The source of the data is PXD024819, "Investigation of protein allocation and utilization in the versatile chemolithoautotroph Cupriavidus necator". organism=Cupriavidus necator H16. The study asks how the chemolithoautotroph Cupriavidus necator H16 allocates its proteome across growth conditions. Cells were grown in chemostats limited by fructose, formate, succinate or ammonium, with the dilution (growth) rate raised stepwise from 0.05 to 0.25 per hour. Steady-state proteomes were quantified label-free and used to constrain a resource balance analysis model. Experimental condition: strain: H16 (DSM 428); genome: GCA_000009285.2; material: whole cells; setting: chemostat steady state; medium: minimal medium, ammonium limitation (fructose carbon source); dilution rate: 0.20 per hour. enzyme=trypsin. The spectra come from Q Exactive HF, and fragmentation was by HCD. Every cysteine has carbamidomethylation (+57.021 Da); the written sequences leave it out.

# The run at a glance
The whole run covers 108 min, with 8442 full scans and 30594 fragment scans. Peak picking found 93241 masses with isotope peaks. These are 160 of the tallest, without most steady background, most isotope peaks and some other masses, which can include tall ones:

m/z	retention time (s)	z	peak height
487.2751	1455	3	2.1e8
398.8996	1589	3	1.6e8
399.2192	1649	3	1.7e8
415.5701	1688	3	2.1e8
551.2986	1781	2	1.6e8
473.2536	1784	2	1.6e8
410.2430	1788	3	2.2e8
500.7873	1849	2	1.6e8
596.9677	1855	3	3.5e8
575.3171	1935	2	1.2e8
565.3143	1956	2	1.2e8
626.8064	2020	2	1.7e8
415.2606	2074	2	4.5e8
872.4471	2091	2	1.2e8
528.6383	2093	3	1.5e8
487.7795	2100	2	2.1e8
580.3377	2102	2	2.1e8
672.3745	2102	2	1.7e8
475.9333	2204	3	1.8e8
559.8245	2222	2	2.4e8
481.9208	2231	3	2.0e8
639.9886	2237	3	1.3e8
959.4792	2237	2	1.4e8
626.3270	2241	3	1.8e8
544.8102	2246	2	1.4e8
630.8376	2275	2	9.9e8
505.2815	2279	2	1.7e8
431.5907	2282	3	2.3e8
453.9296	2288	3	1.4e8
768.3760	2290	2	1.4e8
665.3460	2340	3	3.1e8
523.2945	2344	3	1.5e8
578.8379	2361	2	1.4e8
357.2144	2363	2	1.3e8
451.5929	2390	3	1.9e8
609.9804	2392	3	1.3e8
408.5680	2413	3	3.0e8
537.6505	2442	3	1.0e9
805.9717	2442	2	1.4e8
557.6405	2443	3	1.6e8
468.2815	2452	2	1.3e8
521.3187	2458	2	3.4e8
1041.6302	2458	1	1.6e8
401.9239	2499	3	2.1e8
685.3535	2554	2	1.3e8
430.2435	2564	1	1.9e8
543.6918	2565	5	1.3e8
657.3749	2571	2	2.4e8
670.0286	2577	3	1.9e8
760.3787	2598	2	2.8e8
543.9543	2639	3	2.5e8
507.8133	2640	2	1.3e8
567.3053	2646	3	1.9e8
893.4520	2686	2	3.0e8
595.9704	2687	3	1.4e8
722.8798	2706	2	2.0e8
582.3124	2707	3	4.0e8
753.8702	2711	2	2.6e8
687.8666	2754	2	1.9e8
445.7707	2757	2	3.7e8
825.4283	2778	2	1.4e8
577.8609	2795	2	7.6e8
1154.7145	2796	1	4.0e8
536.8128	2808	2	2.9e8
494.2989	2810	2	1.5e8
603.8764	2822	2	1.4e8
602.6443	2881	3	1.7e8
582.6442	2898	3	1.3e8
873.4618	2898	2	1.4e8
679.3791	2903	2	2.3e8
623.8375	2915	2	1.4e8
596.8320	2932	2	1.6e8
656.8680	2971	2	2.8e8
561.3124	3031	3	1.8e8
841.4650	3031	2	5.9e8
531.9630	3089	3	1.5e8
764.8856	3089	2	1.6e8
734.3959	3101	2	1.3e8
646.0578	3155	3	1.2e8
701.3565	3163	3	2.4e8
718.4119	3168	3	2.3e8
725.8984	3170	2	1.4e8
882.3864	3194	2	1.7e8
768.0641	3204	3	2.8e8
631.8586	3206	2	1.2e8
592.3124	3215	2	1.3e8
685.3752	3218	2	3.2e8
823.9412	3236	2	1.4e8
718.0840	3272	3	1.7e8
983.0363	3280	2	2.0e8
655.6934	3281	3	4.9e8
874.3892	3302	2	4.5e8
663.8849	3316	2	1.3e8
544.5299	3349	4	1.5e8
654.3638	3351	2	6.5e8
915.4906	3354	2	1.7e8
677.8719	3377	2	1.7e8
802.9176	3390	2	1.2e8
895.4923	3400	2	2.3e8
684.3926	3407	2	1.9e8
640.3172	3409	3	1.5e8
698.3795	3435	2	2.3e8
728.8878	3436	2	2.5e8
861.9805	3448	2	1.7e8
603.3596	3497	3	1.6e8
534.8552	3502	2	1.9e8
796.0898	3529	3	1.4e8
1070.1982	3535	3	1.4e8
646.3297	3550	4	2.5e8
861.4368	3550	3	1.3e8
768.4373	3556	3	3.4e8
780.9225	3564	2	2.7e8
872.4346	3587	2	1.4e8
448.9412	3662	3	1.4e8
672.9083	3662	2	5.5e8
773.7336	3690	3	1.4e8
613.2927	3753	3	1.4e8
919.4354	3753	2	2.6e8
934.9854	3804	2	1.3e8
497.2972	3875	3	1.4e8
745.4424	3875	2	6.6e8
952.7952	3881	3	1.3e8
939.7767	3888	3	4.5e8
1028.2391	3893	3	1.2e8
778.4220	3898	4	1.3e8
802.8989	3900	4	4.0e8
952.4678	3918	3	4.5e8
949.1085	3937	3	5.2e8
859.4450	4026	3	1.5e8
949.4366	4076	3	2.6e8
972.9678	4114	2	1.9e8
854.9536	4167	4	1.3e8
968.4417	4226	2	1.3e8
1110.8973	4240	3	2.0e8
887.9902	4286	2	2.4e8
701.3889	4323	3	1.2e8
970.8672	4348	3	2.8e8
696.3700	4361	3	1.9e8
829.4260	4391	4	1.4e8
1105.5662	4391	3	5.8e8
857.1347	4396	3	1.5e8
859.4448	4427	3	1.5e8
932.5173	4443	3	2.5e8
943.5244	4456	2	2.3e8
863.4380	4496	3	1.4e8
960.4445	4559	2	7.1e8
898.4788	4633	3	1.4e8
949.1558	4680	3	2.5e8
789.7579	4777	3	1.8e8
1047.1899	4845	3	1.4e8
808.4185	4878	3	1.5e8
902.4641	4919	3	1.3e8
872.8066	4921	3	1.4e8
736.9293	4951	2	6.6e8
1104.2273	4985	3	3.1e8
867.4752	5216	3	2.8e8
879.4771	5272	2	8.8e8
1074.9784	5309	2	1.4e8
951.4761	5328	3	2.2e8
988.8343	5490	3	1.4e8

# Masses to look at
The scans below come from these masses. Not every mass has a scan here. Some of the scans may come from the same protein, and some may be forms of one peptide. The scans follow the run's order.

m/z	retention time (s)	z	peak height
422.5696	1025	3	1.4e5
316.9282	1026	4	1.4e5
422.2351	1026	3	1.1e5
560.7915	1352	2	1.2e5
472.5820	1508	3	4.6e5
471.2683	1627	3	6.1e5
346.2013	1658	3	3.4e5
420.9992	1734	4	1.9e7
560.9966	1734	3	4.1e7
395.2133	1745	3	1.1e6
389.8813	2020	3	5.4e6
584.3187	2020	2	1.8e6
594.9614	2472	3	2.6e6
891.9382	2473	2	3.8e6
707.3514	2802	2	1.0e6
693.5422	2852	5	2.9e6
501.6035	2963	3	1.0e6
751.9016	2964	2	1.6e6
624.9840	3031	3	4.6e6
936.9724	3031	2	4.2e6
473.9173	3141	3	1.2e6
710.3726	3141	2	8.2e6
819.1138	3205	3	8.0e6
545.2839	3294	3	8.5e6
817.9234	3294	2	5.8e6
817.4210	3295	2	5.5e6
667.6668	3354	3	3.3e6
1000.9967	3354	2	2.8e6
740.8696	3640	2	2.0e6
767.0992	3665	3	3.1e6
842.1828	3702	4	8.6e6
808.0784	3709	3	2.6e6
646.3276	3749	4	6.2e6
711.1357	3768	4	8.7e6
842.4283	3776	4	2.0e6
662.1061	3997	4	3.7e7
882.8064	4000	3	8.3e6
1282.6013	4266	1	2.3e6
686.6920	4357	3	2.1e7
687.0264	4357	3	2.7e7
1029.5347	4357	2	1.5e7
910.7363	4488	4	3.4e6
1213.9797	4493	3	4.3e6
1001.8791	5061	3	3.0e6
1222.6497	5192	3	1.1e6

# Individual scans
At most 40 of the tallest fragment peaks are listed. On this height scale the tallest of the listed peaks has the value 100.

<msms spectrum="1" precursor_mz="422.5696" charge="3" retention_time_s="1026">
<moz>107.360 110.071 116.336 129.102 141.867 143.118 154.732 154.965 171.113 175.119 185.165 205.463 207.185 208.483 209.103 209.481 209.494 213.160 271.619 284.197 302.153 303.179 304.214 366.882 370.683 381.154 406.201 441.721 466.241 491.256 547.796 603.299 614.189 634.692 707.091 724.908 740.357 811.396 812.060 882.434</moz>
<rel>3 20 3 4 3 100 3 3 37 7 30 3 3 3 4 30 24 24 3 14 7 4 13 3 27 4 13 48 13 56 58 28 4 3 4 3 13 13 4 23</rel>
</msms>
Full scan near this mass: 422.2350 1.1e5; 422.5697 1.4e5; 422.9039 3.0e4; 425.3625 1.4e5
Candidate: AVLVAAHHYQR with an M+1 precursor (99%)
Source protein: NAD(P) transhydrogenase subunit alpha part 1 (pntAa3, Q0K718)
Explained peaks: 175.119 [y1], 303.179 [y2], 466.241 [y3], 603.299 [y4], 302.153 [y4 2+], 740.357 [y5], 370.683 [y5 2+], 811.396 [y6], 406.201 [y6 2+], 882.434 [y7], 441.721 [y7 2+], 491.256 [y8 2+], 547.796 [y9 2+], 171.113 [b2], 284.197 [b3], 143.118 [a2], 185.165 [int. VL-CO], 209.103 [int. AH], 213.160 [int. VL], 110.071 [imm H]

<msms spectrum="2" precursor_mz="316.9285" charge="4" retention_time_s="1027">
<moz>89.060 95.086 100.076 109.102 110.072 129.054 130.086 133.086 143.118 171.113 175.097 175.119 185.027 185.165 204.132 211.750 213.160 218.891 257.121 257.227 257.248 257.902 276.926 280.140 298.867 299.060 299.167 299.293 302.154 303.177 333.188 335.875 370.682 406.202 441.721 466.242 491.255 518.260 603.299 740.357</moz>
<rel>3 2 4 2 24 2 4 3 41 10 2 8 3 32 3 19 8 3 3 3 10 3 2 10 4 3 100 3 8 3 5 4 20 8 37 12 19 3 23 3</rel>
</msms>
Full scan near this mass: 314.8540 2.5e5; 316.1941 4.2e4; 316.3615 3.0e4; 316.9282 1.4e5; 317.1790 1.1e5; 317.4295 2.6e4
Candidate: AVLVAAHHYQR (99%)
Source protein: NAD(P) transhydrogenase subunit alpha part 1 (pntAa3, Q0K718)
Explained peaks: 175.119 [y1], 303.177 [y2], 466.242 [y3], 603.299 [y4], 302.154 [y4 2+], 740.357 [y5], 370.682 [y5 2+], 406.202 [y6 2+], 441.721 [y7 2+], 491.255 [y8 2+], 299.167 [y10 4+], 171.113 [b2], 143.118 [a2], 185.165 [int. VL-CO], 213.160 [int. VL], 280.140 [int. AAH], 110.072 [imm H]

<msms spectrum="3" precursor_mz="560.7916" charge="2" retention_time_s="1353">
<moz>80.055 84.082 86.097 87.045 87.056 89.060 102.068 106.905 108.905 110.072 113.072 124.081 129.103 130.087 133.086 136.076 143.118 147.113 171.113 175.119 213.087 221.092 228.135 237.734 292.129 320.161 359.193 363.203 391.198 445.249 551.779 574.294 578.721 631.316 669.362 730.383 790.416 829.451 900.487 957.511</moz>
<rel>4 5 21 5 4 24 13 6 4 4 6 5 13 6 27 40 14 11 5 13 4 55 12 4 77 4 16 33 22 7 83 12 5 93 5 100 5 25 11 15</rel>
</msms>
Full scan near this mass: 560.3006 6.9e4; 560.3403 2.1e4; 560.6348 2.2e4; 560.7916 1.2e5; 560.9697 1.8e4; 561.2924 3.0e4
Candidate: YGAVVGEQAAR (99%)
Source protein: Carbamoyltransferase HypF homolog (hypF1, P45805)
Explained peaks: 175.119 [y1], 445.249 [y4], 574.294 [y5], 631.316 [y6], 730.383 [y7], 829.451 [y8], 900.487 [y9], 957.511 [y10], 221.092 [b2], 292.129 [b3], 391.198 [b4], 363.203 [a4], 143.118 [int. AV-CO], 171.113 [int. AV], 228.135 [int. GAV], 136.076 [imm Y]

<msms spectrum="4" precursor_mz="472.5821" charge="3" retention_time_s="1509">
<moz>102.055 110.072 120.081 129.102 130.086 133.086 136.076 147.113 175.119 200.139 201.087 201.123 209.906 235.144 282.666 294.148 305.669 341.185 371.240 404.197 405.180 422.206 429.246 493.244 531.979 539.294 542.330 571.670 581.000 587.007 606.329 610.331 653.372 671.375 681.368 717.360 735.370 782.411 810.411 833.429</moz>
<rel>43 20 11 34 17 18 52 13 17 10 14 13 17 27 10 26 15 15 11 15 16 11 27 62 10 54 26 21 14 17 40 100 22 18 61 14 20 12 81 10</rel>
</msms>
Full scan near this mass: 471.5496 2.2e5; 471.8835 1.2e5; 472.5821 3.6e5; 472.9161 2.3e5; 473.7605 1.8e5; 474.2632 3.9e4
Candidate: VRAPDAAELAQM(+15.99)K (90%)
Explained peaks: 147.113 [y1], 294.148 [y2], 422.206 [y3], 493.244 [y4], 606.329 [y5], 735.370 [y6], 539.294 [b5], 610.331 [b6], 305.669 [b6 2+], 681.368 [b7], 341.185 [b7 2+], 810.411 [b8], 129.102 [y1-H2O], 130.086 [y1-NH3], 404.197 [y3-H2O], 405.180 [y3-NH3], 429.246 [y4-CH4SO], 542.330 [y5-CH4SO], 671.375 [y6-CH4SO], 717.360 [y6-H2O], 120.081 [b2-NH3 2+], 653.372 [a7], 782.411 [a8], 201.087 [int. AE], 102.055 [imm E]

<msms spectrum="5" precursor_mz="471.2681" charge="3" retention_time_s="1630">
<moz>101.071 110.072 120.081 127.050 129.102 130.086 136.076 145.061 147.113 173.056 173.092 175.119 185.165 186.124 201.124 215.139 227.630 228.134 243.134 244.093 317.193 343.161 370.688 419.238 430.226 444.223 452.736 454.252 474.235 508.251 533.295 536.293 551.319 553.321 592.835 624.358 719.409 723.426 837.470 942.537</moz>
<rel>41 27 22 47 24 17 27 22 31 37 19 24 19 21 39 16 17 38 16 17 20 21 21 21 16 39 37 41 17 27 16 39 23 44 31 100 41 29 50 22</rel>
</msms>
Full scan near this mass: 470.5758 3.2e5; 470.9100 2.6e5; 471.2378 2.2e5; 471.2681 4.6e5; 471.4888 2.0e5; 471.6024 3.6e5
Candidate: GAVIEASDVRPAVK (85%)
Source protein: NAD(P) transhydrogenase subunit alpha part 1 (pntAa3, Q0K718)
Explained peaks: 147.113 [y1], 942.537 [y9], 536.293 [y10 2+], 592.835 [y11 2+], 228.134 [b3], 129.102 [y1-H2O], 130.086 [y1-NH3], 101.071 [a2]

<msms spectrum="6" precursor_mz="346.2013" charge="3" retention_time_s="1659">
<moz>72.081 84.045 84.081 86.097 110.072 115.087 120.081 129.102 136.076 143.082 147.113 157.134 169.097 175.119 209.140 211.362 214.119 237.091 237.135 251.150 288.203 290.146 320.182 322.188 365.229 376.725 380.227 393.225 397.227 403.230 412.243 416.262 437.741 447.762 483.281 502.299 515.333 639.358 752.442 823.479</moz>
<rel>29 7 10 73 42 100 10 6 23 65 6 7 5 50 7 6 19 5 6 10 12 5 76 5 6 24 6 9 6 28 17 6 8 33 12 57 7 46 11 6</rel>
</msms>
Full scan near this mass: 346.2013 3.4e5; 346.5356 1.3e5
Candidate: AAAALHVLDR (99%)
Source protein: Carbamoyltransferase HypF homolog (hypF1, P45805)
Explained peaks: 175.119 [y1], 290.146 [y2], 403.230 [y3], 502.299 [y4], 639.358 [y5], 320.182 [y5 2+], 752.442 [y6], 376.725 [y6 2+], 823.479 [y7], 412.243 [y7 2+], 447.762 [y8 2+], 483.281 [y9 2+], 143.082 [b2], 214.119 [b3], 380.227 [b5-H2O], 115.087 [a2], 209.140 [int. HV-CO], 237.135 [int. HV], 251.150 [int. LH], 322.188 [int. ALH], 393.225 [int. AALH], 72.081 [imm V], 86.097 [imm L/I], 110.072 [imm H]

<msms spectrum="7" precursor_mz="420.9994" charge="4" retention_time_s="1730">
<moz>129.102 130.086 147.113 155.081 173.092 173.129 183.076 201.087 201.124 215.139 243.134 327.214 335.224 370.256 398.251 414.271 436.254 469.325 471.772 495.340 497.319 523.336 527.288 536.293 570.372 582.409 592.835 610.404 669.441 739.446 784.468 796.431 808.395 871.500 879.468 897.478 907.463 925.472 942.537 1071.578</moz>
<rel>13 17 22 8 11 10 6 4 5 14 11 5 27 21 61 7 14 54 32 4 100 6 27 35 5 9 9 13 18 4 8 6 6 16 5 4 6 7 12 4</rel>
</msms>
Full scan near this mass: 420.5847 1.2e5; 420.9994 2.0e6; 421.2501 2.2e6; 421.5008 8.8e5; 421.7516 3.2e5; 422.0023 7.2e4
Against scan 5, the neutral mass is about 269.19 Da heavier. Recurring here: that scan's y1, y9, y10 2+ and y11 2+. Shifted by that mass: that scan's b3 to 497.319 (b5 here).
Candidate: RLGAVIEASDVRPAVK (99%)
Source protein: NAD(P) transhydrogenase subunit alpha part 1 (pntAa3, Q0K718)
Explained peaks: 147.113 [y1], 414.271 [y4], 570.372 [y5], 669.441 [y6], 335.224 [y6 2+], 784.468 [y7], 871.500 [y8], 436.254 [y8 2+], 942.537 [y9], 471.772 [y9 2+], 1071.578 [y10], 536.293 [y10 2+], 592.835 [y11 2+], 327.214 [b3], 398.251 [b4], 497.319 [b5], 610.404 [b6], 739.446 [b7], 129.102 [y1-H2O], 130.086 [y1-NH3], 527.288 [y10-H2O 2+], 370.256 [a4], 469.325 [a5], 582.409 [a6], 173.092 [int. EA-CO], 183.076 [int. EA-H2O], 201.087 [int. EA], 215.139 [int. IE-CO], 243.134 [int. IE]

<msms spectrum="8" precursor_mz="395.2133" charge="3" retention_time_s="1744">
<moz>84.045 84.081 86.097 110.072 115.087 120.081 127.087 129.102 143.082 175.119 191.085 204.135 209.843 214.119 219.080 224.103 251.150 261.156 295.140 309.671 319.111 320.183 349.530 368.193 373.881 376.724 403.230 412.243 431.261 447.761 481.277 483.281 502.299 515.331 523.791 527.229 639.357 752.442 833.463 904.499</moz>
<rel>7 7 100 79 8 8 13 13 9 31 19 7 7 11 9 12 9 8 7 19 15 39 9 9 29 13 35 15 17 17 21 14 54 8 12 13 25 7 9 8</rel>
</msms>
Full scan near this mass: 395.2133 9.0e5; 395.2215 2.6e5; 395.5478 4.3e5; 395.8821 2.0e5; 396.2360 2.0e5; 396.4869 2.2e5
Relative to scan 6, this peptide measures about 147.04 Da heavier. The peaks in common include scan 6's y4, y5, y5 2+, y6, y6 2+, y7 2+, y8 2+ and y9 2+.
Candidate: M(+15.99)AAAALHVLDR (99%)
Source protein: Carbamoyltransferase HypF homolog (hypF1, P45805)
Explained peaks: 175.119 [y1], 403.230 [y3], 502.299 [y4], 639.357 [y5], 320.183 [y5 2+], 752.442 [y6], 376.724 [y6 2+], 412.243 [y7 2+], 447.761 [y8 2+], 483.281 [y9 2+], 219.080 [b2], 368.193 [b5-CH4SO], 481.277 [b6-CH4SO], 191.085 [a2], 373.881 [precursor-CH4SO 3+], 115.087 [int. AA-CO], 143.082 [int. AA], 214.119 [int. AAA], 251.150 [int. LH], 86.097 [imm L/I], 110.072 [imm H]

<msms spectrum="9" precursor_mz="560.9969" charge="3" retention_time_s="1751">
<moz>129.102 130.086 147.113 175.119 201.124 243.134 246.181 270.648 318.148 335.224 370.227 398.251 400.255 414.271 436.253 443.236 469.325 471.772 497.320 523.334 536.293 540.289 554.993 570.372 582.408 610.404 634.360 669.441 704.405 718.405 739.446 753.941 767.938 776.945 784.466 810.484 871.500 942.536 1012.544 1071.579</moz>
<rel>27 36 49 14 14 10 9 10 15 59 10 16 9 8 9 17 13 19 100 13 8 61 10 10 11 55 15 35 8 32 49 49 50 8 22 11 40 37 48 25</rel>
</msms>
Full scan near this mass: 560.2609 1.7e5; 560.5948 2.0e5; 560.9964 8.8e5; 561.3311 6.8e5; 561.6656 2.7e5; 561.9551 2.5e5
The same neutral mass as scan 7, at another charge and at about the same time. Shared peaks include scan 7's y6 2+, y7, y8, y8 2+, y9, y9 2+, y10 and y10 2+.
Candidate: RLGAVIEASDVRPAVK (99%)
Source protein: NAD(P) transhydrogenase subunit alpha part 1 (pntAa3, Q0K718)
Explained peaks: 147.113 [y1], 246.181 [y2], 414.271 [y4], 570.372 [y5], 669.441 [y6], 335.224 [y6 2+], 784.466 [y7], 871.500 [y8], 436.253 [y8 2+], 942.536 [y9], 471.772 [y9 2+], 1071.579 [y10], 536.293 [y10 2+], 398.251 [b4], 497.320 [b5], 610.404 [b6], 739.446 [b7], 370.227 [b7 2+], 810.484 [b8], 1012.544 [b10], 634.360 [b12 2+], 718.405 [b14 2+], 767.938 [b15 2+], 129.102 [y1-H2O], 130.086 [y1-NH3], 753.941 [y15-H2O 2+], 469.325 [a5], 582.408 [a6], 554.993 [precursor-H2O 3+], 243.134 [int. IE]

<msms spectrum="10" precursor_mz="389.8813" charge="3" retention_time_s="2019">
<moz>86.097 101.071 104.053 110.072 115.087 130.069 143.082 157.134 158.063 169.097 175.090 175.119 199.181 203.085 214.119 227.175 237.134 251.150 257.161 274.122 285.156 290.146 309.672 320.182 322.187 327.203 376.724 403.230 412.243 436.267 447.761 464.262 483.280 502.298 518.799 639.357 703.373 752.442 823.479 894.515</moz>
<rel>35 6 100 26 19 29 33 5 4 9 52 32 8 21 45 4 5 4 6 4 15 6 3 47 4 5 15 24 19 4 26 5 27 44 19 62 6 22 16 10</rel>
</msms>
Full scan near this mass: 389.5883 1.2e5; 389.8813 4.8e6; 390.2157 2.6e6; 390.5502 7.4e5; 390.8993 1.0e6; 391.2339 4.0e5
Relative to scan 8, the neutral mass is about 16.00 Da lighter. The peaks in common include that scan's y4, y5, y5 2+, y6, y6 2+, y7 2+, y8 2+ and y9 2+. Moved by the same mass: that scan's b2 to 203.085.
Candidate: MAAAALHVLDR (99%)
Source protein: Carbamoyltransferase HypF homolog (hypF1, P45805)
Explained peaks: 175.119 [y1], 290.146 [y2], 403.230 [y3], 502.298 [y4], 639.357 [y5], 320.182 [y5 2+], 752.442 [y6], 376.724 [y6 2+], 823.479 [y7], 412.243 [y7 2+], 894.515 [y8], 447.761 [y8 2+], 483.280 [y9 2+], 518.799 [y10 2+], 203.085 [b2], 274.122 [b3], 175.090 [a2], 115.087 [int. AA-CO], 143.082 [int. AA], 214.119 [int. AAA], 237.134 [int. HV], 251.150 [int. LH], 285.156 [int. AAAA], 322.187 [int. ALH], 327.203 [int. AAAL], 86.097 [imm L/I], 104.053 [imm M], 110.072 [imm H]

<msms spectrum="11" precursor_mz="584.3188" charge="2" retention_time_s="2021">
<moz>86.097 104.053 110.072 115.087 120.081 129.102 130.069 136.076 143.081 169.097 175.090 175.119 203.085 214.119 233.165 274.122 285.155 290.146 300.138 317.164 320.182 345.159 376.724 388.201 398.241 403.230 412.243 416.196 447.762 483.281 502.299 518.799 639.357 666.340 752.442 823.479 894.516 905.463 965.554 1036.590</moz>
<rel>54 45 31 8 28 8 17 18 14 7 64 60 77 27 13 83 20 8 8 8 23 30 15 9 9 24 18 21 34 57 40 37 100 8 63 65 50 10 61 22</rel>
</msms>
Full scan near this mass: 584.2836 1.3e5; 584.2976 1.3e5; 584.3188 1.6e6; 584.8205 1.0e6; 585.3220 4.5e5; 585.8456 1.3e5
Same neutral mass as scan 10, in a different charge state and at about the same time. Recurring here: scan 10's y6, y6 2+, y7, y7 2+, y8, y8 2+, y9 2+ and y10 2+.
Candidate: MAAAALHVLDR (99%)
Source protein: Carbamoyltransferase HypF homolog (hypF1, P45805)
Explained peaks: 175.119 [y1], 290.146 [y2], 403.230 [y3], 502.299 [y4], 639.357 [y5], 320.182 [y5 2+], 752.442 [y6], 376.724 [y6 2+], 823.479 [y7], 412.243 [y7 2+], 894.516 [y8], 447.762 [y8 2+], 965.554 [y9], 483.281 [y9 2+], 1036.590 [y10], 518.799 [y10 2+], 203.085 [b2], 274.122 [b3], 345.159 [b4], 416.196 [b5], 666.340 [b7], 175.090 [a2], 317.164 [a4], 388.201 [a5], 115.087 [int. AA-CO], 143.081 [int. AA], 214.119 [int. AAA], 285.155 [int. AAAA], 86.097 [imm L/I], 104.053 [imm M], 110.072 [imm H]

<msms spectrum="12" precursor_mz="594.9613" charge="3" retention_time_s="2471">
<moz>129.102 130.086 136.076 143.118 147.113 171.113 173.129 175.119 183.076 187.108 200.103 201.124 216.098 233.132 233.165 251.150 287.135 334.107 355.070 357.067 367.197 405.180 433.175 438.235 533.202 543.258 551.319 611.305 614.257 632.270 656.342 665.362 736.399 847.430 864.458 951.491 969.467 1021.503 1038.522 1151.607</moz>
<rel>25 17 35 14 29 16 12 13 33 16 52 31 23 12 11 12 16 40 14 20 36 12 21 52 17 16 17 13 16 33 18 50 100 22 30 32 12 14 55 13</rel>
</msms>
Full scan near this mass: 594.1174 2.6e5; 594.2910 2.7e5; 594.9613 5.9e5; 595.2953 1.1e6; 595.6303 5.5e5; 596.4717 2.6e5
Candidate: AQSMDVLSSQANIAGYK (99%)
Source protein: NAD(P) transhydrogenase subunit alpha part 1 (pntAa3, Q0K718)
Explained peaks: 147.113 [y1], 367.197 [y3], 438.235 [y4], 551.319 [y5], 665.362 [y6], 736.399 [y7], 864.458 [y8], 951.491 [y9], 1038.522 [y10], 1151.607 [y11], 200.103 [b2], 287.135 [b3], 533.202 [b5], 632.270 [b6], 129.102 [y1-H2O], 130.086 [y1-NH3], 847.430 [y8-NH3], 1021.503 [y10-NH3], 183.076 [b2-NH3], 614.257 [b6-H2O], 173.129 [int. LS-CO], 201.124 [int. LS], 216.098 [int. QS], 334.107 [int. SMD], 433.175 [int. SMDV], 136.076 [imm Y]

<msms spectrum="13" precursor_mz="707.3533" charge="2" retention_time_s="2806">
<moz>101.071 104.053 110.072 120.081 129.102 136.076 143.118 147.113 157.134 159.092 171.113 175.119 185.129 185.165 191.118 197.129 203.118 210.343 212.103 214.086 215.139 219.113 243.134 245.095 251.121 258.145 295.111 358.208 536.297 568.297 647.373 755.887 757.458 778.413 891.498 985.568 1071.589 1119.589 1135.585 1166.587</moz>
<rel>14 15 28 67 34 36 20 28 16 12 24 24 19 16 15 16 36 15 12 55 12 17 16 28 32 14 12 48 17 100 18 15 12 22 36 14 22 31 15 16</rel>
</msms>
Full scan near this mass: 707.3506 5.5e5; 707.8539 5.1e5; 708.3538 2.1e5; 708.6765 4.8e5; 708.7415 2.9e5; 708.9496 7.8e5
Candidate: FMPM(+15.99)LMTAAGTVK (80%); or FM(+15.99)PMLMTAAGTVK (10%)
Too few site-determining ions to place the modification firmly.
Source protein: NAD(P) transhydrogenase subunit alpha part 1 (pntAa3, Q0K718)
Explained peaks for the first candidate: 147.113 [y1], 647.373 [y7], 778.413 [y8], 891.498 [y9], 1135.585 [y11], 568.297 [y11 2+], 129.102 [y1-H2O], 1071.589 [y11-CH4SO], 536.297 [y11-CH4SO 2+], 251.121 [a2], 258.145 [int. GTV], 104.053 [imm M], 120.081 [imm F]

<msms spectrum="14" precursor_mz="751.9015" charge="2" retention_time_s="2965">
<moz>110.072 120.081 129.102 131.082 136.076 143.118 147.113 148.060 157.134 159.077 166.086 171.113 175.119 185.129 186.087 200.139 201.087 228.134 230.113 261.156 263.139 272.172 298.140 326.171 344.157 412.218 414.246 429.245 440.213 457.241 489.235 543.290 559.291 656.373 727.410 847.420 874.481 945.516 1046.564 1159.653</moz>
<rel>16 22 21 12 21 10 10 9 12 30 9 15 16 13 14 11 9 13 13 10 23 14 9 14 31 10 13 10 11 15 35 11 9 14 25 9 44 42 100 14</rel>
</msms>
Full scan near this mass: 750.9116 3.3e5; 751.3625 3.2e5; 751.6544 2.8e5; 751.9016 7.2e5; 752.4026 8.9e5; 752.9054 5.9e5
Candidate: SAANITAFALEAAPR (99%)
Source protein: NAD(P) transhydrogenase subunit alpha part 1 (pntAa3, Q0K718)
Explained peaks: 175.119 [y1], 272.172 [y2], 414.246 [y4], 543.290 [y5], 656.373 [y6], 727.410 [y7], 874.481 [y8], 945.516 [y9], 1046.564 [y10], 1159.653 [y11], 159.077 [b2], 230.113 [b3], 344.157 [b4], 457.241 [b5], 440.213 [b5-NH3], 131.082 [a2], 429.245 [a5], 157.134 [int. AL-CO], 185.129 [int. AL], 186.087 [int. AN], 200.139 [int. NI-CO], 201.087 [int. EA], 228.134 [int. NI], 120.081 [imm F]

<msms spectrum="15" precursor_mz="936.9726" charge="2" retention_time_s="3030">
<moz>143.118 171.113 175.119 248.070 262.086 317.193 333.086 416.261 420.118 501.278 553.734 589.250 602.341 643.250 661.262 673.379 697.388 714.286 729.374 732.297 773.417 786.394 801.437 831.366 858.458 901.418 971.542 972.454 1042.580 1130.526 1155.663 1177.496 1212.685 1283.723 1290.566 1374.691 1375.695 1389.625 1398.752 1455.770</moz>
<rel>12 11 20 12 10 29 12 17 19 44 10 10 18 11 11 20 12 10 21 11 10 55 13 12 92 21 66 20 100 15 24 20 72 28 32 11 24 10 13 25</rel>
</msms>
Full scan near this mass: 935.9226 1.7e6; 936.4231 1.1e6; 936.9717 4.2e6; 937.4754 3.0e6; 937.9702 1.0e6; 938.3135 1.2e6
Candidate: AVSCGDAGLALGQAWVAAR (99%)
Source protein: Carbamoyltransferase HypF homolog (hypF1, P45805)
Explained peaks: 175.119 [y1], 317.193 [y3], 416.261 [y4], 602.341 [y5], 673.379 [y6], 801.437 [y7], 858.458 [y8], 971.542 [y9], 1042.580 [y10], 1155.663 [y11], 1212.685 [y12], 1283.723 [y13], 1398.752 [y14], 1455.770 [y15], 171.113 [b2], 661.262 [b7], 831.366 [b9], 643.250 [b7-H2O], 143.118 [a2], 248.070 [int. SC], 333.086 [int. CGD], 420.118 [int. SCGD]

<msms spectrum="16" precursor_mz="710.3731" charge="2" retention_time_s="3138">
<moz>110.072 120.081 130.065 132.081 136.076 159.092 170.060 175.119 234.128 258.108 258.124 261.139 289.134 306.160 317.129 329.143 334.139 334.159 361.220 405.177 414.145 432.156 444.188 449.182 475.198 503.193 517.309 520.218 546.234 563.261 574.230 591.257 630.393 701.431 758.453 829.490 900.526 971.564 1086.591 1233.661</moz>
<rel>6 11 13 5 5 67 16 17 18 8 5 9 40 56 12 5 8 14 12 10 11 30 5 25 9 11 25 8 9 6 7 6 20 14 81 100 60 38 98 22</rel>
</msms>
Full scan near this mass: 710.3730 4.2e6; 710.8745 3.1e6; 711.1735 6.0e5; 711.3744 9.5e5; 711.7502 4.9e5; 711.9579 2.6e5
Candidate: WFDAAAGALGVSVR (99%)
Source protein: Carbamoyltransferase HypF homolog (hypF1, P45805)
Explained peaks: 175.119 [y1], 361.220 [y3], 517.309 [y5], 630.393 [y6], 701.431 [y7], 758.453 [y8], 829.490 [y9], 900.526 [y10], 971.564 [y11], 1086.591 [y12], 1233.661 [y13], 334.159 [b2], 449.182 [b3], 520.218 [b4], 591.257 [b5], 306.160 [a2], 563.261 [a5], 258.108 [int. DAA], 329.143 [int. DAAA], 334.139 [int. FDA], 405.177 [int. FDAA], 120.081 [imm F], 159.092 [imm W]

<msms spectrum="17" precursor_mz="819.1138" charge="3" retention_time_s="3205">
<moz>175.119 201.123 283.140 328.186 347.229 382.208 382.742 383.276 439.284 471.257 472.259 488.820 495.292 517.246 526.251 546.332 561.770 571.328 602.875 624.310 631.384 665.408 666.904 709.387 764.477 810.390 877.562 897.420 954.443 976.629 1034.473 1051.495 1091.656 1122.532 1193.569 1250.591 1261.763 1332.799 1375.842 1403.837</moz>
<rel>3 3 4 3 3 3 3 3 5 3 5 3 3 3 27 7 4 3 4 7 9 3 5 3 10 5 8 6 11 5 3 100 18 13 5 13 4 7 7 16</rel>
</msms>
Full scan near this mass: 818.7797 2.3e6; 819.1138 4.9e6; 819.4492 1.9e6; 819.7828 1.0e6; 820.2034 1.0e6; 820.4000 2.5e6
Candidate: LIRPGQVIVDLGAAPGSWSQYAR with an M+1 precursor (99%)
Source protein: Ribosomal RNA large subunit methyltransferase E (rlmE, Q0K8Y4)
Explained peaks: 175.119 [y1], 624.310 [y5], 810.390 [y6], 897.420 [y7], 954.443 [y8], 1051.495 [y9], 526.251 [y9 2+], 1122.532 [y10], 561.770 [y10 2+], 1193.569 [y11], 1250.591 [y12], 383.276 [b3], 665.408 [b6], 764.477 [b7], 382.742 [b7 2+], 877.562 [b8], 439.284 [b8 2+], 976.629 [b9], 488.820 [b9 2+], 1091.656 [b10], 546.332 [b10 2+], 602.875 [b11 2+], 1261.763 [b12], 631.384 [b12 2+], 1332.799 [b13], 666.904 [b13 2+], 1403.837 [b14], 1034.473 [y9-NH3], 517.246 [y9-H2O 2+], 1375.842 [a14], 283.140 [int. PGQ], 328.186 [int. IVD], 382.208 [int. PGQV], 495.292 [int. PGQVI]

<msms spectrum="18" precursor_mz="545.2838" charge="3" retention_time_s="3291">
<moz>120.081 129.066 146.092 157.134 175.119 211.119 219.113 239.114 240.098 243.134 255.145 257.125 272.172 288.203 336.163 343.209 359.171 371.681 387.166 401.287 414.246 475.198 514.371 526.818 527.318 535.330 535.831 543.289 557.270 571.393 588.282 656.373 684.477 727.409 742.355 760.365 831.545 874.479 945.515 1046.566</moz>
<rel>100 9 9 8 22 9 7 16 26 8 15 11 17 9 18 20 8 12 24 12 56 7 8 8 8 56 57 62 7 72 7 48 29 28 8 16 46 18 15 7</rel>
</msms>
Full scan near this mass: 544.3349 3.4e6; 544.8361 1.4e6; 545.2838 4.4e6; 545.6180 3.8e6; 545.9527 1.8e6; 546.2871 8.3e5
Relative to scan 14, this peptide measures about 131.04 Da heavier. The peaks in common include scan 14's y2, y4, y5, y6, y7, y8, y9 and y10. Shifted by that mass: scan 14's b4 to 475.198 (b5 here), b5 to 588.282 (b6 here).
Candidate: MSAANITAFALEAAPR (99%)
Source protein: NAD(P) transhydrogenase subunit alpha part 1 (pntAa3, Q0K718)
Explained peaks: 175.119 [y1], 272.172 [y2], 343.209 [y3], 414.246 [y4], 543.289 [y5], 656.373 [y6], 727.409 [y7], 874.479 [y8], 945.515 [y9], 1046.566 [y10], 475.198 [b5], 588.282 [b6], 760.365 [b8], 255.145 [y2-NH3], 742.355 [b8-H2O], 219.113 [int. AF], 243.134 [int. LE], 257.125 [int. AAN], 120.081 [imm F]

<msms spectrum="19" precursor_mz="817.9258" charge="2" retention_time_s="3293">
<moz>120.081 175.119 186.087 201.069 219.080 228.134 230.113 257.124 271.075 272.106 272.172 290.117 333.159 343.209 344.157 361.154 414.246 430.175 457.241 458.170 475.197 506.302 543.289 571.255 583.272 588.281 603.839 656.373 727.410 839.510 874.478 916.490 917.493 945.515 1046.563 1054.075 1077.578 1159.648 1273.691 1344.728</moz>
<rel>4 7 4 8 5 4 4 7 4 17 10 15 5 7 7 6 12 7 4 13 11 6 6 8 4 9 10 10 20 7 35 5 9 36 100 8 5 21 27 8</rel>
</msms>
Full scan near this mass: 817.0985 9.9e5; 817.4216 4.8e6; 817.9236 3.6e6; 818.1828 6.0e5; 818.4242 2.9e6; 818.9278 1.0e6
Candidate: MSAANITAFALEAAPR with an M+1 precursor (99%)
Source protein: NAD(P) transhydrogenase subunit alpha part 1 (pntAa3, Q0K718)
Explained peaks: 175.119 [y1], 272.172 [y2], 343.209 [y3], 414.246 [y4], 543.289 [y5], 656.373 [y6], 727.410 [y7], 874.478 [y8], 945.515 [y9], 1046.563 [y10], 1159.648 [y11], 1273.691 [y12], 1344.728 [y13], 219.080 [b2], 290.117 [b3], 361.154 [b4], 475.197 [b5], 588.281 [b6], 201.069 [b2-H2O], 272.106 [b3-H2O], 458.170 [b5-NH3], 571.255 [b6-NH3], 333.159 [a4], 186.087 [int. AN], 228.134 [int. NI], 230.113 [int. SAA], 257.124 [int. AAN], 344.157 [int. SAAN], 120.081 [imm F]

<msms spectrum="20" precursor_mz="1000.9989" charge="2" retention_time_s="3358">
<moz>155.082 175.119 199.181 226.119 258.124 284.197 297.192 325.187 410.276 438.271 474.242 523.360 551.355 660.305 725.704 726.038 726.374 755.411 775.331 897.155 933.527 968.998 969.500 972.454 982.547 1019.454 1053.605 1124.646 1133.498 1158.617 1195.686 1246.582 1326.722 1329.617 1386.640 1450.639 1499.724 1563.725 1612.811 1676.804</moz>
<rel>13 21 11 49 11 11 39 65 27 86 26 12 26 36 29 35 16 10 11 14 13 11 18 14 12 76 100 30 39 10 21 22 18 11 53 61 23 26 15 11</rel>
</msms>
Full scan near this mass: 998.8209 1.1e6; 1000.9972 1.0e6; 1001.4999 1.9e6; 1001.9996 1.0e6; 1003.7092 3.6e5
Candidate: PGAVLIGM(+15.99)LNPFDADNNAR (99%)
Source protein: NAD(P) transhydrogenase subunit alpha part 1 (pntAa3, Q0K718)
Explained peaks: 175.119 [y1], 474.242 [y4], 660.305 [y6], 775.331 [y7], 1019.454 [y9], 1133.498 [y10], 1246.582 [y11], 1450.639 [y13], 1563.725 [y14], 1676.804 [y15], 155.082 [b2], 226.119 [b3], 325.187 [b4], 438.271 [b5], 551.355 [b6], 755.411 [b8], 982.547 [b10], 1329.617 [y12-CH4SO], 1386.640 [y13-CH4SO], 1499.724 [y14-CH4SO], 1612.811 [y15-CH4SO], 297.192 [a4], 410.276 [a5], 523.360 [a6], 968.998 [precursor-CH4SO 2+], 284.197 [int. AVL], 969.500 [precursor-CH4SO 2+ M+1]

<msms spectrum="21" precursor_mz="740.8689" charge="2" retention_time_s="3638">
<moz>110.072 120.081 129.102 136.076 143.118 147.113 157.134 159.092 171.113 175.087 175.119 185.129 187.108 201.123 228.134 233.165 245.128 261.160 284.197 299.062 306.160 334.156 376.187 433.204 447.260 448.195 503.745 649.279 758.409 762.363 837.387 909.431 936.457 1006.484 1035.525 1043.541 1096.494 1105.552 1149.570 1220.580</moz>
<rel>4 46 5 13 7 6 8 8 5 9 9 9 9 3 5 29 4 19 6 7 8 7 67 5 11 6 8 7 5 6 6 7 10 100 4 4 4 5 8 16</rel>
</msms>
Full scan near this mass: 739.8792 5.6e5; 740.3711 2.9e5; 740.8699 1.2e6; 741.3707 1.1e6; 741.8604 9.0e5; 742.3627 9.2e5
Candidate: FLDVPFLTDEER (50%); or FLDVPFITDEER (50%)
These differ only by I and L, which have the same mass.
Source protein: NAD(P) transhydrogenase subunit alpha part 1 (pntAa3, Q0K718)
Explained peaks for the first candidate: 175.119 [y1], 433.204 [y3], 649.279 [y5], 762.363 [y6], 909.431 [y7], 1006.484 [y8], 503.745 [y8 2+], 1105.552 [y9], 1220.580 [y10], 261.160 [b2], 376.187 [b3], 233.165 [a2], 245.128 [int. PF], 120.081 [imm F]

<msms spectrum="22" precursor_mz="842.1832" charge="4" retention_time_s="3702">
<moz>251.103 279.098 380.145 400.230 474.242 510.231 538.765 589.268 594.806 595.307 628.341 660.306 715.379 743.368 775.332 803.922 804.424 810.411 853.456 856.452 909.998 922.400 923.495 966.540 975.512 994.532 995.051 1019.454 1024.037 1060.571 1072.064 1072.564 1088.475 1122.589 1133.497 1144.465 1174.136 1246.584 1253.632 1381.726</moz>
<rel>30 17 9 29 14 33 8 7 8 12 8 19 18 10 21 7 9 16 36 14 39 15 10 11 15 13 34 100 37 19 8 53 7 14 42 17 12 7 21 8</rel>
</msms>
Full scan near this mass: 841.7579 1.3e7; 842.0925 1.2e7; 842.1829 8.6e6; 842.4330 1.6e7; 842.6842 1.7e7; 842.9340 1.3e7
Against scan 20, this peptide measures about 1364.72 Da heavier. The peaks in common include that scan's y4, y6, y7, y9, y10 and y11.
Candidate: VRAPDAAELAQMKPGAVLIGMLNPFDADNNAR (99%)
Source protein: NAD(P) transhydrogenase subunit alpha part 1 (pntAa3, Q0K718)
Explained peaks: 474.242 [y4], 589.268 [y5], 660.306 [y6], 775.332 [y7], 922.400 [y8], 1019.454 [y9], 510.231 [y9 2+], 1133.497 [y10], 1246.584 [y11], 810.411 [b8], 923.495 [b9], 994.532 [b10], 1122.589 [b11], 1253.632 [b12], 1381.726 [b13], 803.922 [b16 2+], 853.456 [b17 2+], 909.998 [b18 2+], 966.540 [b19 2+], 995.051 [b20 2+], 1060.571 [b21 2+], 1174.136 [b23 2+], 804.424 [b16 2+ M+1]
Looks chimeric with: DYTPPPFAIDHAELVLDLDPQR, charge 3, m/z 841.42; its peaks: 279.098 [b2], 380.145 [b3], 400.230 [y3], 628.341 [y5], 743.368 [y6], 856.452 [y7]

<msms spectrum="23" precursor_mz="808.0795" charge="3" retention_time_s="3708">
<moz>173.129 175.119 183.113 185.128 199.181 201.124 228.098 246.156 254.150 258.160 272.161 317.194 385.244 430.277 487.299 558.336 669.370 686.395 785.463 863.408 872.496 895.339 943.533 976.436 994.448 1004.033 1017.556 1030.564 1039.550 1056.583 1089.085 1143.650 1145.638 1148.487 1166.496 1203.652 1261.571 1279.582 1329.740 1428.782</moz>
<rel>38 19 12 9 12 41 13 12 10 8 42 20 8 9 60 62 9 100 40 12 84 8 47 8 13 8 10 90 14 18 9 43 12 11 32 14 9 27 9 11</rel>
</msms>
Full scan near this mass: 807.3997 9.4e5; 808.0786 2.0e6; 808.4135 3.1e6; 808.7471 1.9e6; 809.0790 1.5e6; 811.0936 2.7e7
Candidate: TVALGGGCFMN(+0.98)GILSASVQAGLAAR (95%)
Source protein: Carbamoyltransferase HypF homolog (hypF1, P45805)
Explained peaks: 175.119 [y1], 246.156 [y2], 317.194 [y3], 430.277 [y4], 487.299 [y5], 558.336 [y6], 686.395 [y7], 785.463 [y8], 872.496 [y9], 943.533 [y10], 1030.564 [y11], 1143.650 [y12], 1428.782 [y15], 201.124 [b2], 272.161 [b3], 385.244 [b4], 863.408 [b9], 994.448 [b10], 1166.496 [b12], 1279.582 [b13], 669.370 [y7-NH3], 183.113 [b2-H2O], 254.150 [b3-H2O], 976.436 [b10-H2O], 1148.487 [b12-H2O], 1261.571 [b13-H2O], 173.129 [a2], 185.128 [int. AL]

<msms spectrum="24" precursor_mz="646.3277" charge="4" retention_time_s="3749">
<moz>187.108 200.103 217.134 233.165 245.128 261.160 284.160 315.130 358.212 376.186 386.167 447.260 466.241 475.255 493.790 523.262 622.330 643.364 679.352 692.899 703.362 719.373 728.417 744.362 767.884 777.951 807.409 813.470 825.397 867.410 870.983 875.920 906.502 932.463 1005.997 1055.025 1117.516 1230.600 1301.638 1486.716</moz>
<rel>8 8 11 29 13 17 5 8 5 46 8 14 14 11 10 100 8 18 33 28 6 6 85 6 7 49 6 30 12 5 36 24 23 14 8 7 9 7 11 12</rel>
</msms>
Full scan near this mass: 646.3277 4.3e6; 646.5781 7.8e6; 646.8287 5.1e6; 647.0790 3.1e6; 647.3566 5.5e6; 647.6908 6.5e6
Candidate: FLDVPFLTDEEREIAQGVGGYAR (70%); or FLDVPFITDEEREIAQGVGGYAR (30%)
These differ only by I and L, which have the same mass.
Source protein: NAD(P) transhydrogenase subunit alpha part 1 (pntAa3, Q0K718)
Explained peaks for the first candidate: 466.241 [y4], 523.262 [y5], 622.330 [y6], 679.352 [y7], 807.409 [y8], 703.362 [y13 2+], 767.884 [y14 2+], 825.397 [y15 2+], 875.920 [y16 2+], 932.463 [y17 2+], 1005.997 [y18 2+], 261.160 [b2], 376.186 [b3], 475.255 [b4], 719.373 [b6], 867.410 [y16-NH3 2+], 233.165 [a2], 447.260 [a4], 200.103 [int. AQ], 217.134 [int. PF-CO], 245.128 [int. PF], 358.212 [int. PFL]

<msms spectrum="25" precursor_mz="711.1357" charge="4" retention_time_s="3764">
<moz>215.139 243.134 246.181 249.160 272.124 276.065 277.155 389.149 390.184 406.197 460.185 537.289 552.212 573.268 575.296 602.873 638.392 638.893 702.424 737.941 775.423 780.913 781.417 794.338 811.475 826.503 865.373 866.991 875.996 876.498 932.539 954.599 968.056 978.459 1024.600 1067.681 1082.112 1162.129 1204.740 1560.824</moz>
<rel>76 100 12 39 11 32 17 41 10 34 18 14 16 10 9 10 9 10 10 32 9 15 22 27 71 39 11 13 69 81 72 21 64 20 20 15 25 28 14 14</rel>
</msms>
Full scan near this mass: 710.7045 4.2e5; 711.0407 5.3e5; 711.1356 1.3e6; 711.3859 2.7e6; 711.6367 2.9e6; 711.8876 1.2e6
Candidate: IEYLCDLALEFAQAHLKPEGALLVK (99%)
Source protein: Ribosomal RNA large subunit methyltransferase E (rlmE, Q0K8Y4)
Explained peaks: 246.181 [y2], 826.503 [y8], 954.599 [y9], 1067.681 [y10], 1204.740 [y11], 602.873 [y11 2+], 638.392 [y12 2+], 702.424 [y13 2+], 737.941 [y14 2+], 811.475 [y15 2+], 875.996 [y16 2+], 932.539 [y17 2+], 968.056 [y18 2+], 1024.600 [y19 2+], 1082.112 [y20 2+], 1162.129 [y21 2+], 243.134 [b2], 406.197 [b3], 794.338 [b6], 978.459 [b8], 866.991 [y16-H2O 2+], 215.139 [a2], 249.160 [int. YL-CO], 276.065 [int. CD], 277.155 [int. YL], 389.149 [int. LCD], 460.185 [int. CDLA], 552.212 [int. YLCD], 638.893 [y12 2+ M+1], 876.498 [y16 2+ M+1]

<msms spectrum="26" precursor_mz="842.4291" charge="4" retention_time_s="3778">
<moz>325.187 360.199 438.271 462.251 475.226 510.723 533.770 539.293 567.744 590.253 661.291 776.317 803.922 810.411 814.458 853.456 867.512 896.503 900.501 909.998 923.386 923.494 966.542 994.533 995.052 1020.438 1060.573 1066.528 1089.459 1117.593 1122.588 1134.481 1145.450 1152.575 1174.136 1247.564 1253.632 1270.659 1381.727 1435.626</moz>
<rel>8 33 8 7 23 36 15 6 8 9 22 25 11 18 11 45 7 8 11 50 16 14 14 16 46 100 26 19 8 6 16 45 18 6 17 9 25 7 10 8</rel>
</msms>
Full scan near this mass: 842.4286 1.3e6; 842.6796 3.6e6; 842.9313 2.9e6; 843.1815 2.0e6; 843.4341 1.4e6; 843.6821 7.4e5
Compared with scan 22, this peptide measures about 0.98 Da heavier. Recurring here: that scan's b13, b16 2+, b17 2+, b18 2+, b19 2+, b20 2+, b21 2+ and b23 2+. Moved by the same mass: that scan's y4 to 475.226, y5 to 590.253, y6 to 661.291, y7 to 776.317, y8 to 923.386.
Candidate: VRAPDAAELAQMKPGAVLIGMLNPFDADN(+0.98)NAR (95%)
Source protein: NAD(P) transhydrogenase subunit alpha part 1 (pntAa3, Q0K718)
Explained peaks: 360.199 [y3], 475.226 [y4], 590.253 [y5], 661.291 [y6], 776.317 [y7], 923.386 [y8], 1020.438 [y9], 510.723 [y9 2+], 1134.481 [y10], 567.744 [y10 2+], 1247.564 [y11], 1435.626 [y13], 539.293 [b5], 810.411 [b8], 923.494 [b9], 462.251 [b9 2+], 994.533 [b10], 1122.588 [b11], 1253.632 [b12], 1381.727 [b13], 803.922 [b16 2+], 853.456 [b17 2+], 909.998 [b18 2+], 966.542 [b19 2+], 995.052 [b20 2+], 1060.573 [b21 2+], 1174.136 [b23 2+], 325.187 [int. LNP], 438.271 [int. PGAVL]

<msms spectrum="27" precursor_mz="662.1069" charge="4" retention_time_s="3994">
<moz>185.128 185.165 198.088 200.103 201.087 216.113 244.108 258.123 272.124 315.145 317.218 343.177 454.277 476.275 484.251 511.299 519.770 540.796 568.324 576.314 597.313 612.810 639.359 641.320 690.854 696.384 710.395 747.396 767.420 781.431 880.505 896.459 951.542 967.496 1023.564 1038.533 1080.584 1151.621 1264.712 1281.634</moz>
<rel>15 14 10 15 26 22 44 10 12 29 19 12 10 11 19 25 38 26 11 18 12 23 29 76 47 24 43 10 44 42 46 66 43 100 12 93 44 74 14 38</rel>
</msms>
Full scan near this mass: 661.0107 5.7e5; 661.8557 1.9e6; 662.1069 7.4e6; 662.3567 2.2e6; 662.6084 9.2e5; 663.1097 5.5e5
Candidate: GAALFHVALAEALVGWAADAAQGHGLK with an M+1 precursor (99%)
Source protein: Carbamoyltransferase HypF homolog (hypF1, P45805)
Explained peaks: 317.218 [y3], 454.277 [y4], 511.299 [y5], 639.359 [y6], 710.395 [y7], 781.431 [y8], 896.459 [y9], 967.496 [y10], 484.251 [y10 2+], 1038.533 [y11], 519.770 [y11 2+], 612.810 [y12 2+], 1281.634 [y13], 641.320 [y13 2+], 690.854 [y14 2+], 747.396 [y15 2+], 200.103 [b3], 597.313 [b6], 696.384 [b7], 767.420 [b8], 880.505 [b9], 951.542 [b10], 476.275 [b10 2+], 1080.584 [b11], 540.796 [b11 2+], 1151.621 [b12], 576.314 [b12 2+], 1264.712 [b13], 185.128 [int. AL], 201.087 [int. AE], 216.113 [int. GW-CO], 244.108 [int. GW], 258.123 [int. WA], 272.124 [int. AEA], 315.145 [int. GWA], 343.177 [int. VGW]

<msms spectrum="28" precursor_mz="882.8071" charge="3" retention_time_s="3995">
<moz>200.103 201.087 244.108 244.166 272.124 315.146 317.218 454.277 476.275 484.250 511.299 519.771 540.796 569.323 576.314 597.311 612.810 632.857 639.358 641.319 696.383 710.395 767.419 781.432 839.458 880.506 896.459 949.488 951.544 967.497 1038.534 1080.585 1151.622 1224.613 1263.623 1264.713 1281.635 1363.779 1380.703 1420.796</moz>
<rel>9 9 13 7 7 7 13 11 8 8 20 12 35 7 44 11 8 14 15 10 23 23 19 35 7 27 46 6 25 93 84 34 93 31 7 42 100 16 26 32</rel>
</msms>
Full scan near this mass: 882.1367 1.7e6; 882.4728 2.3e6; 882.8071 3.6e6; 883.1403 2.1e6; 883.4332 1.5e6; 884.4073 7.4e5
Candidate: GAALFHVALAEALVGWAADAAQGHGLK with an M+2 precursor (99%)
Source protein: Carbamoyltransferase HypF homolog (hypF1, P45805)
Explained peaks: 317.218 [y3], 454.277 [y4], 511.299 [y5], 639.358 [y6], 710.395 [y7], 781.432 [y8], 896.459 [y9], 967.497 [y10], 484.250 [y10 2+], 1038.534 [y11], 519.771 [y11 2+], 1224.613 [y12], 612.810 [y12 2+], 1281.635 [y13], 641.319 [y13 2+], 1380.703 [y14], 200.103 [b3], 597.311 [b6], 696.383 [b7], 767.419 [b8], 880.506 [b9], 951.544 [b10], 476.275 [b10 2+], 1080.585 [b11], 540.796 [b11 2+], 1151.622 [b12], 576.314 [b12 2+], 1264.713 [b13], 632.857 [b13 2+], 1363.779 [b14], 1420.796 [b15], 839.458 [b17 2+], 949.488 [y10-H2O], 1263.623 [y13-H2O], 569.323 [a6], 201.087 [int. AE], 244.108 [int. GW], 272.124 [int. AEA], 315.146 [int. GWA]

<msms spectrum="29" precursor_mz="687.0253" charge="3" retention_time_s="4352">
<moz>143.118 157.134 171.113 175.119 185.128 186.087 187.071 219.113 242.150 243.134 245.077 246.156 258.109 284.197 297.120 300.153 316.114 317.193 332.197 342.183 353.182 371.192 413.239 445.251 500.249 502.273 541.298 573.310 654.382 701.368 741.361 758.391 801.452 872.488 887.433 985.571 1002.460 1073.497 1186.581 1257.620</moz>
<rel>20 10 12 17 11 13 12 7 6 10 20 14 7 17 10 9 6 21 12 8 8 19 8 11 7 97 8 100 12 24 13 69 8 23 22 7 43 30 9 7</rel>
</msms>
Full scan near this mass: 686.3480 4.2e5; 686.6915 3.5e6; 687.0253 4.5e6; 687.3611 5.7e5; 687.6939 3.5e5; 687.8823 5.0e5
Candidate: GLLEQLFALADEGQAGQAAR with an M+1 precursor (99%)
Source protein: Carbamoyltransferase HypF homolog (hypF1, P45805)
Explained peaks: 175.119 [y1], 246.156 [y2], 317.193 [y3], 445.251 [y4], 502.273 [y5], 573.310 [y6], 701.368 [y7], 758.391 [y8], 887.433 [y9], 1002.460 [y10], 1073.497 [y11], 1186.581 [y12], 1257.620 [y13], 171.113 [b2], 284.197 [b3], 413.239 [b4], 541.298 [b5], 654.382 [b6], 801.452 [b7], 872.488 [b8], 985.571 [b9], 741.361 [y8-NH3], 143.118 [a2], 157.134 [int. AL-CO], 185.128 [int. AL], 186.087 [int. GQ], 187.071 [int. AD], 219.113 [int. FA], 242.150 [int. QL], 243.134 [int. LE], 245.077 [int. DE], 258.109 [int. EQ], 300.153 [int. LAD], 316.114 [int. ADE], 332.197 [int. LFA], 353.182 [int. LEQ-H2O], 371.192 [int. LEQ]

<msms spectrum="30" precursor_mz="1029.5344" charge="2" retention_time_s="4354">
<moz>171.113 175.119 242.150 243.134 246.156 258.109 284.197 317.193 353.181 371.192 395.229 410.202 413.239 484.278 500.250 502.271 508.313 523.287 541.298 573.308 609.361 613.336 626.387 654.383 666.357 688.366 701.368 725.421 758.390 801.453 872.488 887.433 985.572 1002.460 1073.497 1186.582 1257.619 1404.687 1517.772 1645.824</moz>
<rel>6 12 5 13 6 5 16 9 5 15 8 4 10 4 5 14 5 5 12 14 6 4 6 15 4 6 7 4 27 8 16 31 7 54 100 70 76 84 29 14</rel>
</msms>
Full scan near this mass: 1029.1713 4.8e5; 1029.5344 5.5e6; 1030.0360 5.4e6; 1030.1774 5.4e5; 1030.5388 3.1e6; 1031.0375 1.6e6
Candidate: GLLEQLFALADEGQAGQAAR (99%)
Source protein: Carbamoyltransferase HypF homolog (hypF1, P45805)
Explained peaks: 175.119 [y1], 246.156 [y2], 317.193 [y3], 502.271 [y5], 573.308 [y6], 701.368 [y7], 758.390 [y8], 887.433 [y9], 1002.460 [y10], 1073.497 [y11], 1186.582 [y12], 1257.619 [y13], 1404.687 [y14], 1517.772 [y15], 1645.824 [y16], 171.113 [b2], 284.197 [b3], 413.239 [b4], 541.298 [b5], 654.383 [b6], 801.453 [b7], 872.488 [b8], 985.572 [b9], 395.229 [b4-H2O], 523.287 [b5-H2O], 626.387 [a6], 242.150 [int. QL], 243.134 [int. LE], 258.109 [int. EQ], 353.181 [int. LEQ-H2O], 371.192 [int. LEQ], 484.278 [int. LLEQ]

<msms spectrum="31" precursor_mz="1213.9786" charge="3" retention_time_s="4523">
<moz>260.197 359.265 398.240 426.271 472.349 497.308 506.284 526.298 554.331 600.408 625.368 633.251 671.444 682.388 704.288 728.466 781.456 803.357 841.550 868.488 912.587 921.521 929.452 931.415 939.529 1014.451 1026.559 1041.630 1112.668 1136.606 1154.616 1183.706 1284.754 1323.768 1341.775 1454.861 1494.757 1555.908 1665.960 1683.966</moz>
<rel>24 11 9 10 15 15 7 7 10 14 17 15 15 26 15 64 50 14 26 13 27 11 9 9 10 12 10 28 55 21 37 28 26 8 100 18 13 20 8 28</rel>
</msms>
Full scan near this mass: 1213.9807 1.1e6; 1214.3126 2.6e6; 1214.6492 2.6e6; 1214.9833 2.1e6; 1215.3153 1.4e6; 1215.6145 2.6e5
Candidate: VVVQAGAGVSASQPDGAYEAVGATIGTAAEALGAQLVLK (99%)
Source protein: NAD(P) transhydrogenase subunit alpha part 1 (pntAa3, Q0K718)
Explained peaks: 260.197 [y2], 359.265 [y3], 472.349 [y4], 600.408 [y5], 671.444 [y6], 728.466 [y7], 841.550 [y8], 912.587 [y9], 1041.630 [y10], 1112.668 [y11], 1183.706 [y12], 1284.754 [y13], 1341.775 [y14], 1454.861 [y15], 1555.908 [y16], 1683.966 [y18], 426.271 [b4], 497.308 [b5], 554.331 [b6], 625.368 [b7], 682.388 [b8], 781.456 [b9], 868.488 [b10], 939.529 [b11], 1026.559 [b12], 1154.616 [b13], 1494.757 [b17], 1323.768 [y14-H2O], 1665.960 [y18-H2O], 921.521 [b11-H2O], 1136.606 [b13-H2O], 398.240 [int. VVQA], 633.251 [int. PDGAYE]

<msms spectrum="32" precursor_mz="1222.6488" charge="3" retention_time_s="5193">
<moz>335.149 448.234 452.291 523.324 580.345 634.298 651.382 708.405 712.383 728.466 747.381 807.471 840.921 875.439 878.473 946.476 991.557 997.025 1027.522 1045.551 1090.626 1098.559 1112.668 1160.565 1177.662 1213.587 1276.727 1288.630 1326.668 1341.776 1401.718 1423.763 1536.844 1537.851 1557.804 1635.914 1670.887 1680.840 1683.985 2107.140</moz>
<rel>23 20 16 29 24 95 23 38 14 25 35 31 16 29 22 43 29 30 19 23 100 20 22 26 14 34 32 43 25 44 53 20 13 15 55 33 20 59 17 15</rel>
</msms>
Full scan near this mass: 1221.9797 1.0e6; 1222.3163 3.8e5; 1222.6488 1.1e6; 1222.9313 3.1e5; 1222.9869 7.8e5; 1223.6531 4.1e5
Candidate: (+26.02)-VVVQAGAGVSASQPDGAYEAVGATIGTAAEALGAQLVLK (40%)
Source protein: NAD(P) transhydrogenase subunit alpha part 1 (pntAa3, Q0K718), if the peptide is right
Explained peaks: 728.466 [y7], 1112.668 [y11], 1341.776 [y14], 452.291 [b4], 523.324 [b5], 580.345 [b6], 651.382 [b7], 708.405 [b8], 807.471 [b9]

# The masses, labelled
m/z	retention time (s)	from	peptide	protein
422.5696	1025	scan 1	AVLVAAHHYQR with an M+1 precursor	pntAa3
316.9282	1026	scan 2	AVLVAAHHYQR	pntAa3
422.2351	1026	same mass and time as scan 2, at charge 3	AVLVAAHHYQR	pntAa3
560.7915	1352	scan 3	YGAVVGEQAAR	hypF1
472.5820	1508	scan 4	VRAPDAAELAQM(+15.99)K	-
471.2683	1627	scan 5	GAVIEASDVRPAVK	pntAa3
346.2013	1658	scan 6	AAAALHVLDR	hypF1
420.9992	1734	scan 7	RLGAVIEASDVRPAVK	pntAa3
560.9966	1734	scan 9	RLGAVIEASDVRPAVK	pntAa3
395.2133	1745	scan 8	M(+15.99)AAAALHVLDR	hypF1
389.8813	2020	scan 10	MAAAALHVLDR	hypF1
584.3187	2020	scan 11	MAAAALHVLDR	hypF1
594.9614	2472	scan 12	AQSMDVLSSQANIAGYK	pntAa3
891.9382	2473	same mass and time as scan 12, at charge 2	AQSMDVLSSQANIAGYK	pntAa3
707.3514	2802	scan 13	FMPM(+15.99)LMTAAGTVK (site uncertain)	pntAa3
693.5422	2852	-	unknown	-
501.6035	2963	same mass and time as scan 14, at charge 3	SAANITAFALEAAPR	pntAa3
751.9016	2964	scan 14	SAANITAFALEAAPR	pntAa3
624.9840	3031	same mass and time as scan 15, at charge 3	AVSCGDAGLALGQAWVAAR	hypF1
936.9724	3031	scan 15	AVSCGDAGLALGQAWVAAR	hypF1
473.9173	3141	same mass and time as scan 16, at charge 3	WFDAAAGALGVSVR	hypF1
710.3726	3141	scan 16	WFDAAAGALGVSVR	hypF1
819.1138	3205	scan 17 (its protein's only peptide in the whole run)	LIRPGQVIVDLGAAPGSWSQYAR with an M+1 precursor	rlmE (rests on one peptide)
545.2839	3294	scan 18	MSAANITAFALEAAPR	pntAa3
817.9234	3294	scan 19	MSAANITAFALEAAPR with an M+1 precursor	pntAa3
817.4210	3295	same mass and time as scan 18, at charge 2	MSAANITAFALEAAPR	pntAa3
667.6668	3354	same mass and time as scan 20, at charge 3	PGAVLIGM(+15.99)LNPFDADNNAR	pntAa3
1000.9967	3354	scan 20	PGAVLIGM(+15.99)LNPFDADNNAR	pntAa3
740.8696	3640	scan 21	FLDVPFLTDEER (I or L uncertain)	pntAa3
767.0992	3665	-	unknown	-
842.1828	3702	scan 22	VRAPDAAELAQMKPGAVLIGMLNPFDADNNAR	pntAa3
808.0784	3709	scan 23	TVALGGGCFMN(+0.98)GILSASVQAGLAAR	hypF1
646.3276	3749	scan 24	FLDVPFLTDEEREIAQGVGGYAR (I or L uncertain)	pntAa3
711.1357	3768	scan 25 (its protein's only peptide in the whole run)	IEYLCDLALEFAQAHLKPEGALLVK	rlmE (rests on one peptide)
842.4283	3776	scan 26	VRAPDAAELAQMKPGAVLIGMLNPFDADN(+0.98)NAR	pntAa3
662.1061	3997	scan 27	GAALFHVALAEALVGWAADAAQGHGLK with an M+1 precursor	hypF1
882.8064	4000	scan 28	GAALFHVALAEALVGWAADAAQGHGLK with an M+2 precursor	hypF1
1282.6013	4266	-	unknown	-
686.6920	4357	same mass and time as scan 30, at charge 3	GLLEQLFALADEGQAGQAAR	hypF1
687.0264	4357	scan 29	GLLEQLFALADEGQAGQAAR with an M+1 precursor	hypF1
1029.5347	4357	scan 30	GLLEQLFALADEGQAGQAAR	hypF1
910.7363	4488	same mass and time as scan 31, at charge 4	VVVQAGAGVSASQPDGAYEAVGATIGTAAEALGAQLVLK	pntAa3
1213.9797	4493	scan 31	VVVQAGAGVSASQPDGAYEAVGATIGTAAEALGAQLVLK	pntAa3
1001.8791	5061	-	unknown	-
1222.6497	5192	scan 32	(+26.02)-VVVQAGAGVSASQPDGAYEAVGATIGTAAEALGAQLVLK (only a guess)	pntAa3, if the peptide is right

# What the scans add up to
- Scans 1, 2, 5, 7, 9, 12, 13, 14, 18, 19, 20, 21, 22, 24, 26 and 31: 12 peptides of NAD(P) transhydrogenase subunit alpha part 1 (pntAa3, Q0K718). These scans cover residues 33-119, 123-163, 185-200 and 210-232 of its 373 residues. Scan 32 may belong here too.
- Scans 3, 6, 8, 10, 11, 15, 16, 23, 27, 28, 29 and 30: 8 peptides of Carbamoyltransferase HypF homolog (hypF1, P45805). These scans cover residues 171-181, 189-199, 220-233, 276-347 and 356-374 of its 394 residues.
- Scans 17 and 25: 2 peptides of Ribosomal RNA large subunit methyltransferase E (rlmE, Q0K8Y4). These scans cover residues 45-67 and 150-174 of its 221 residues.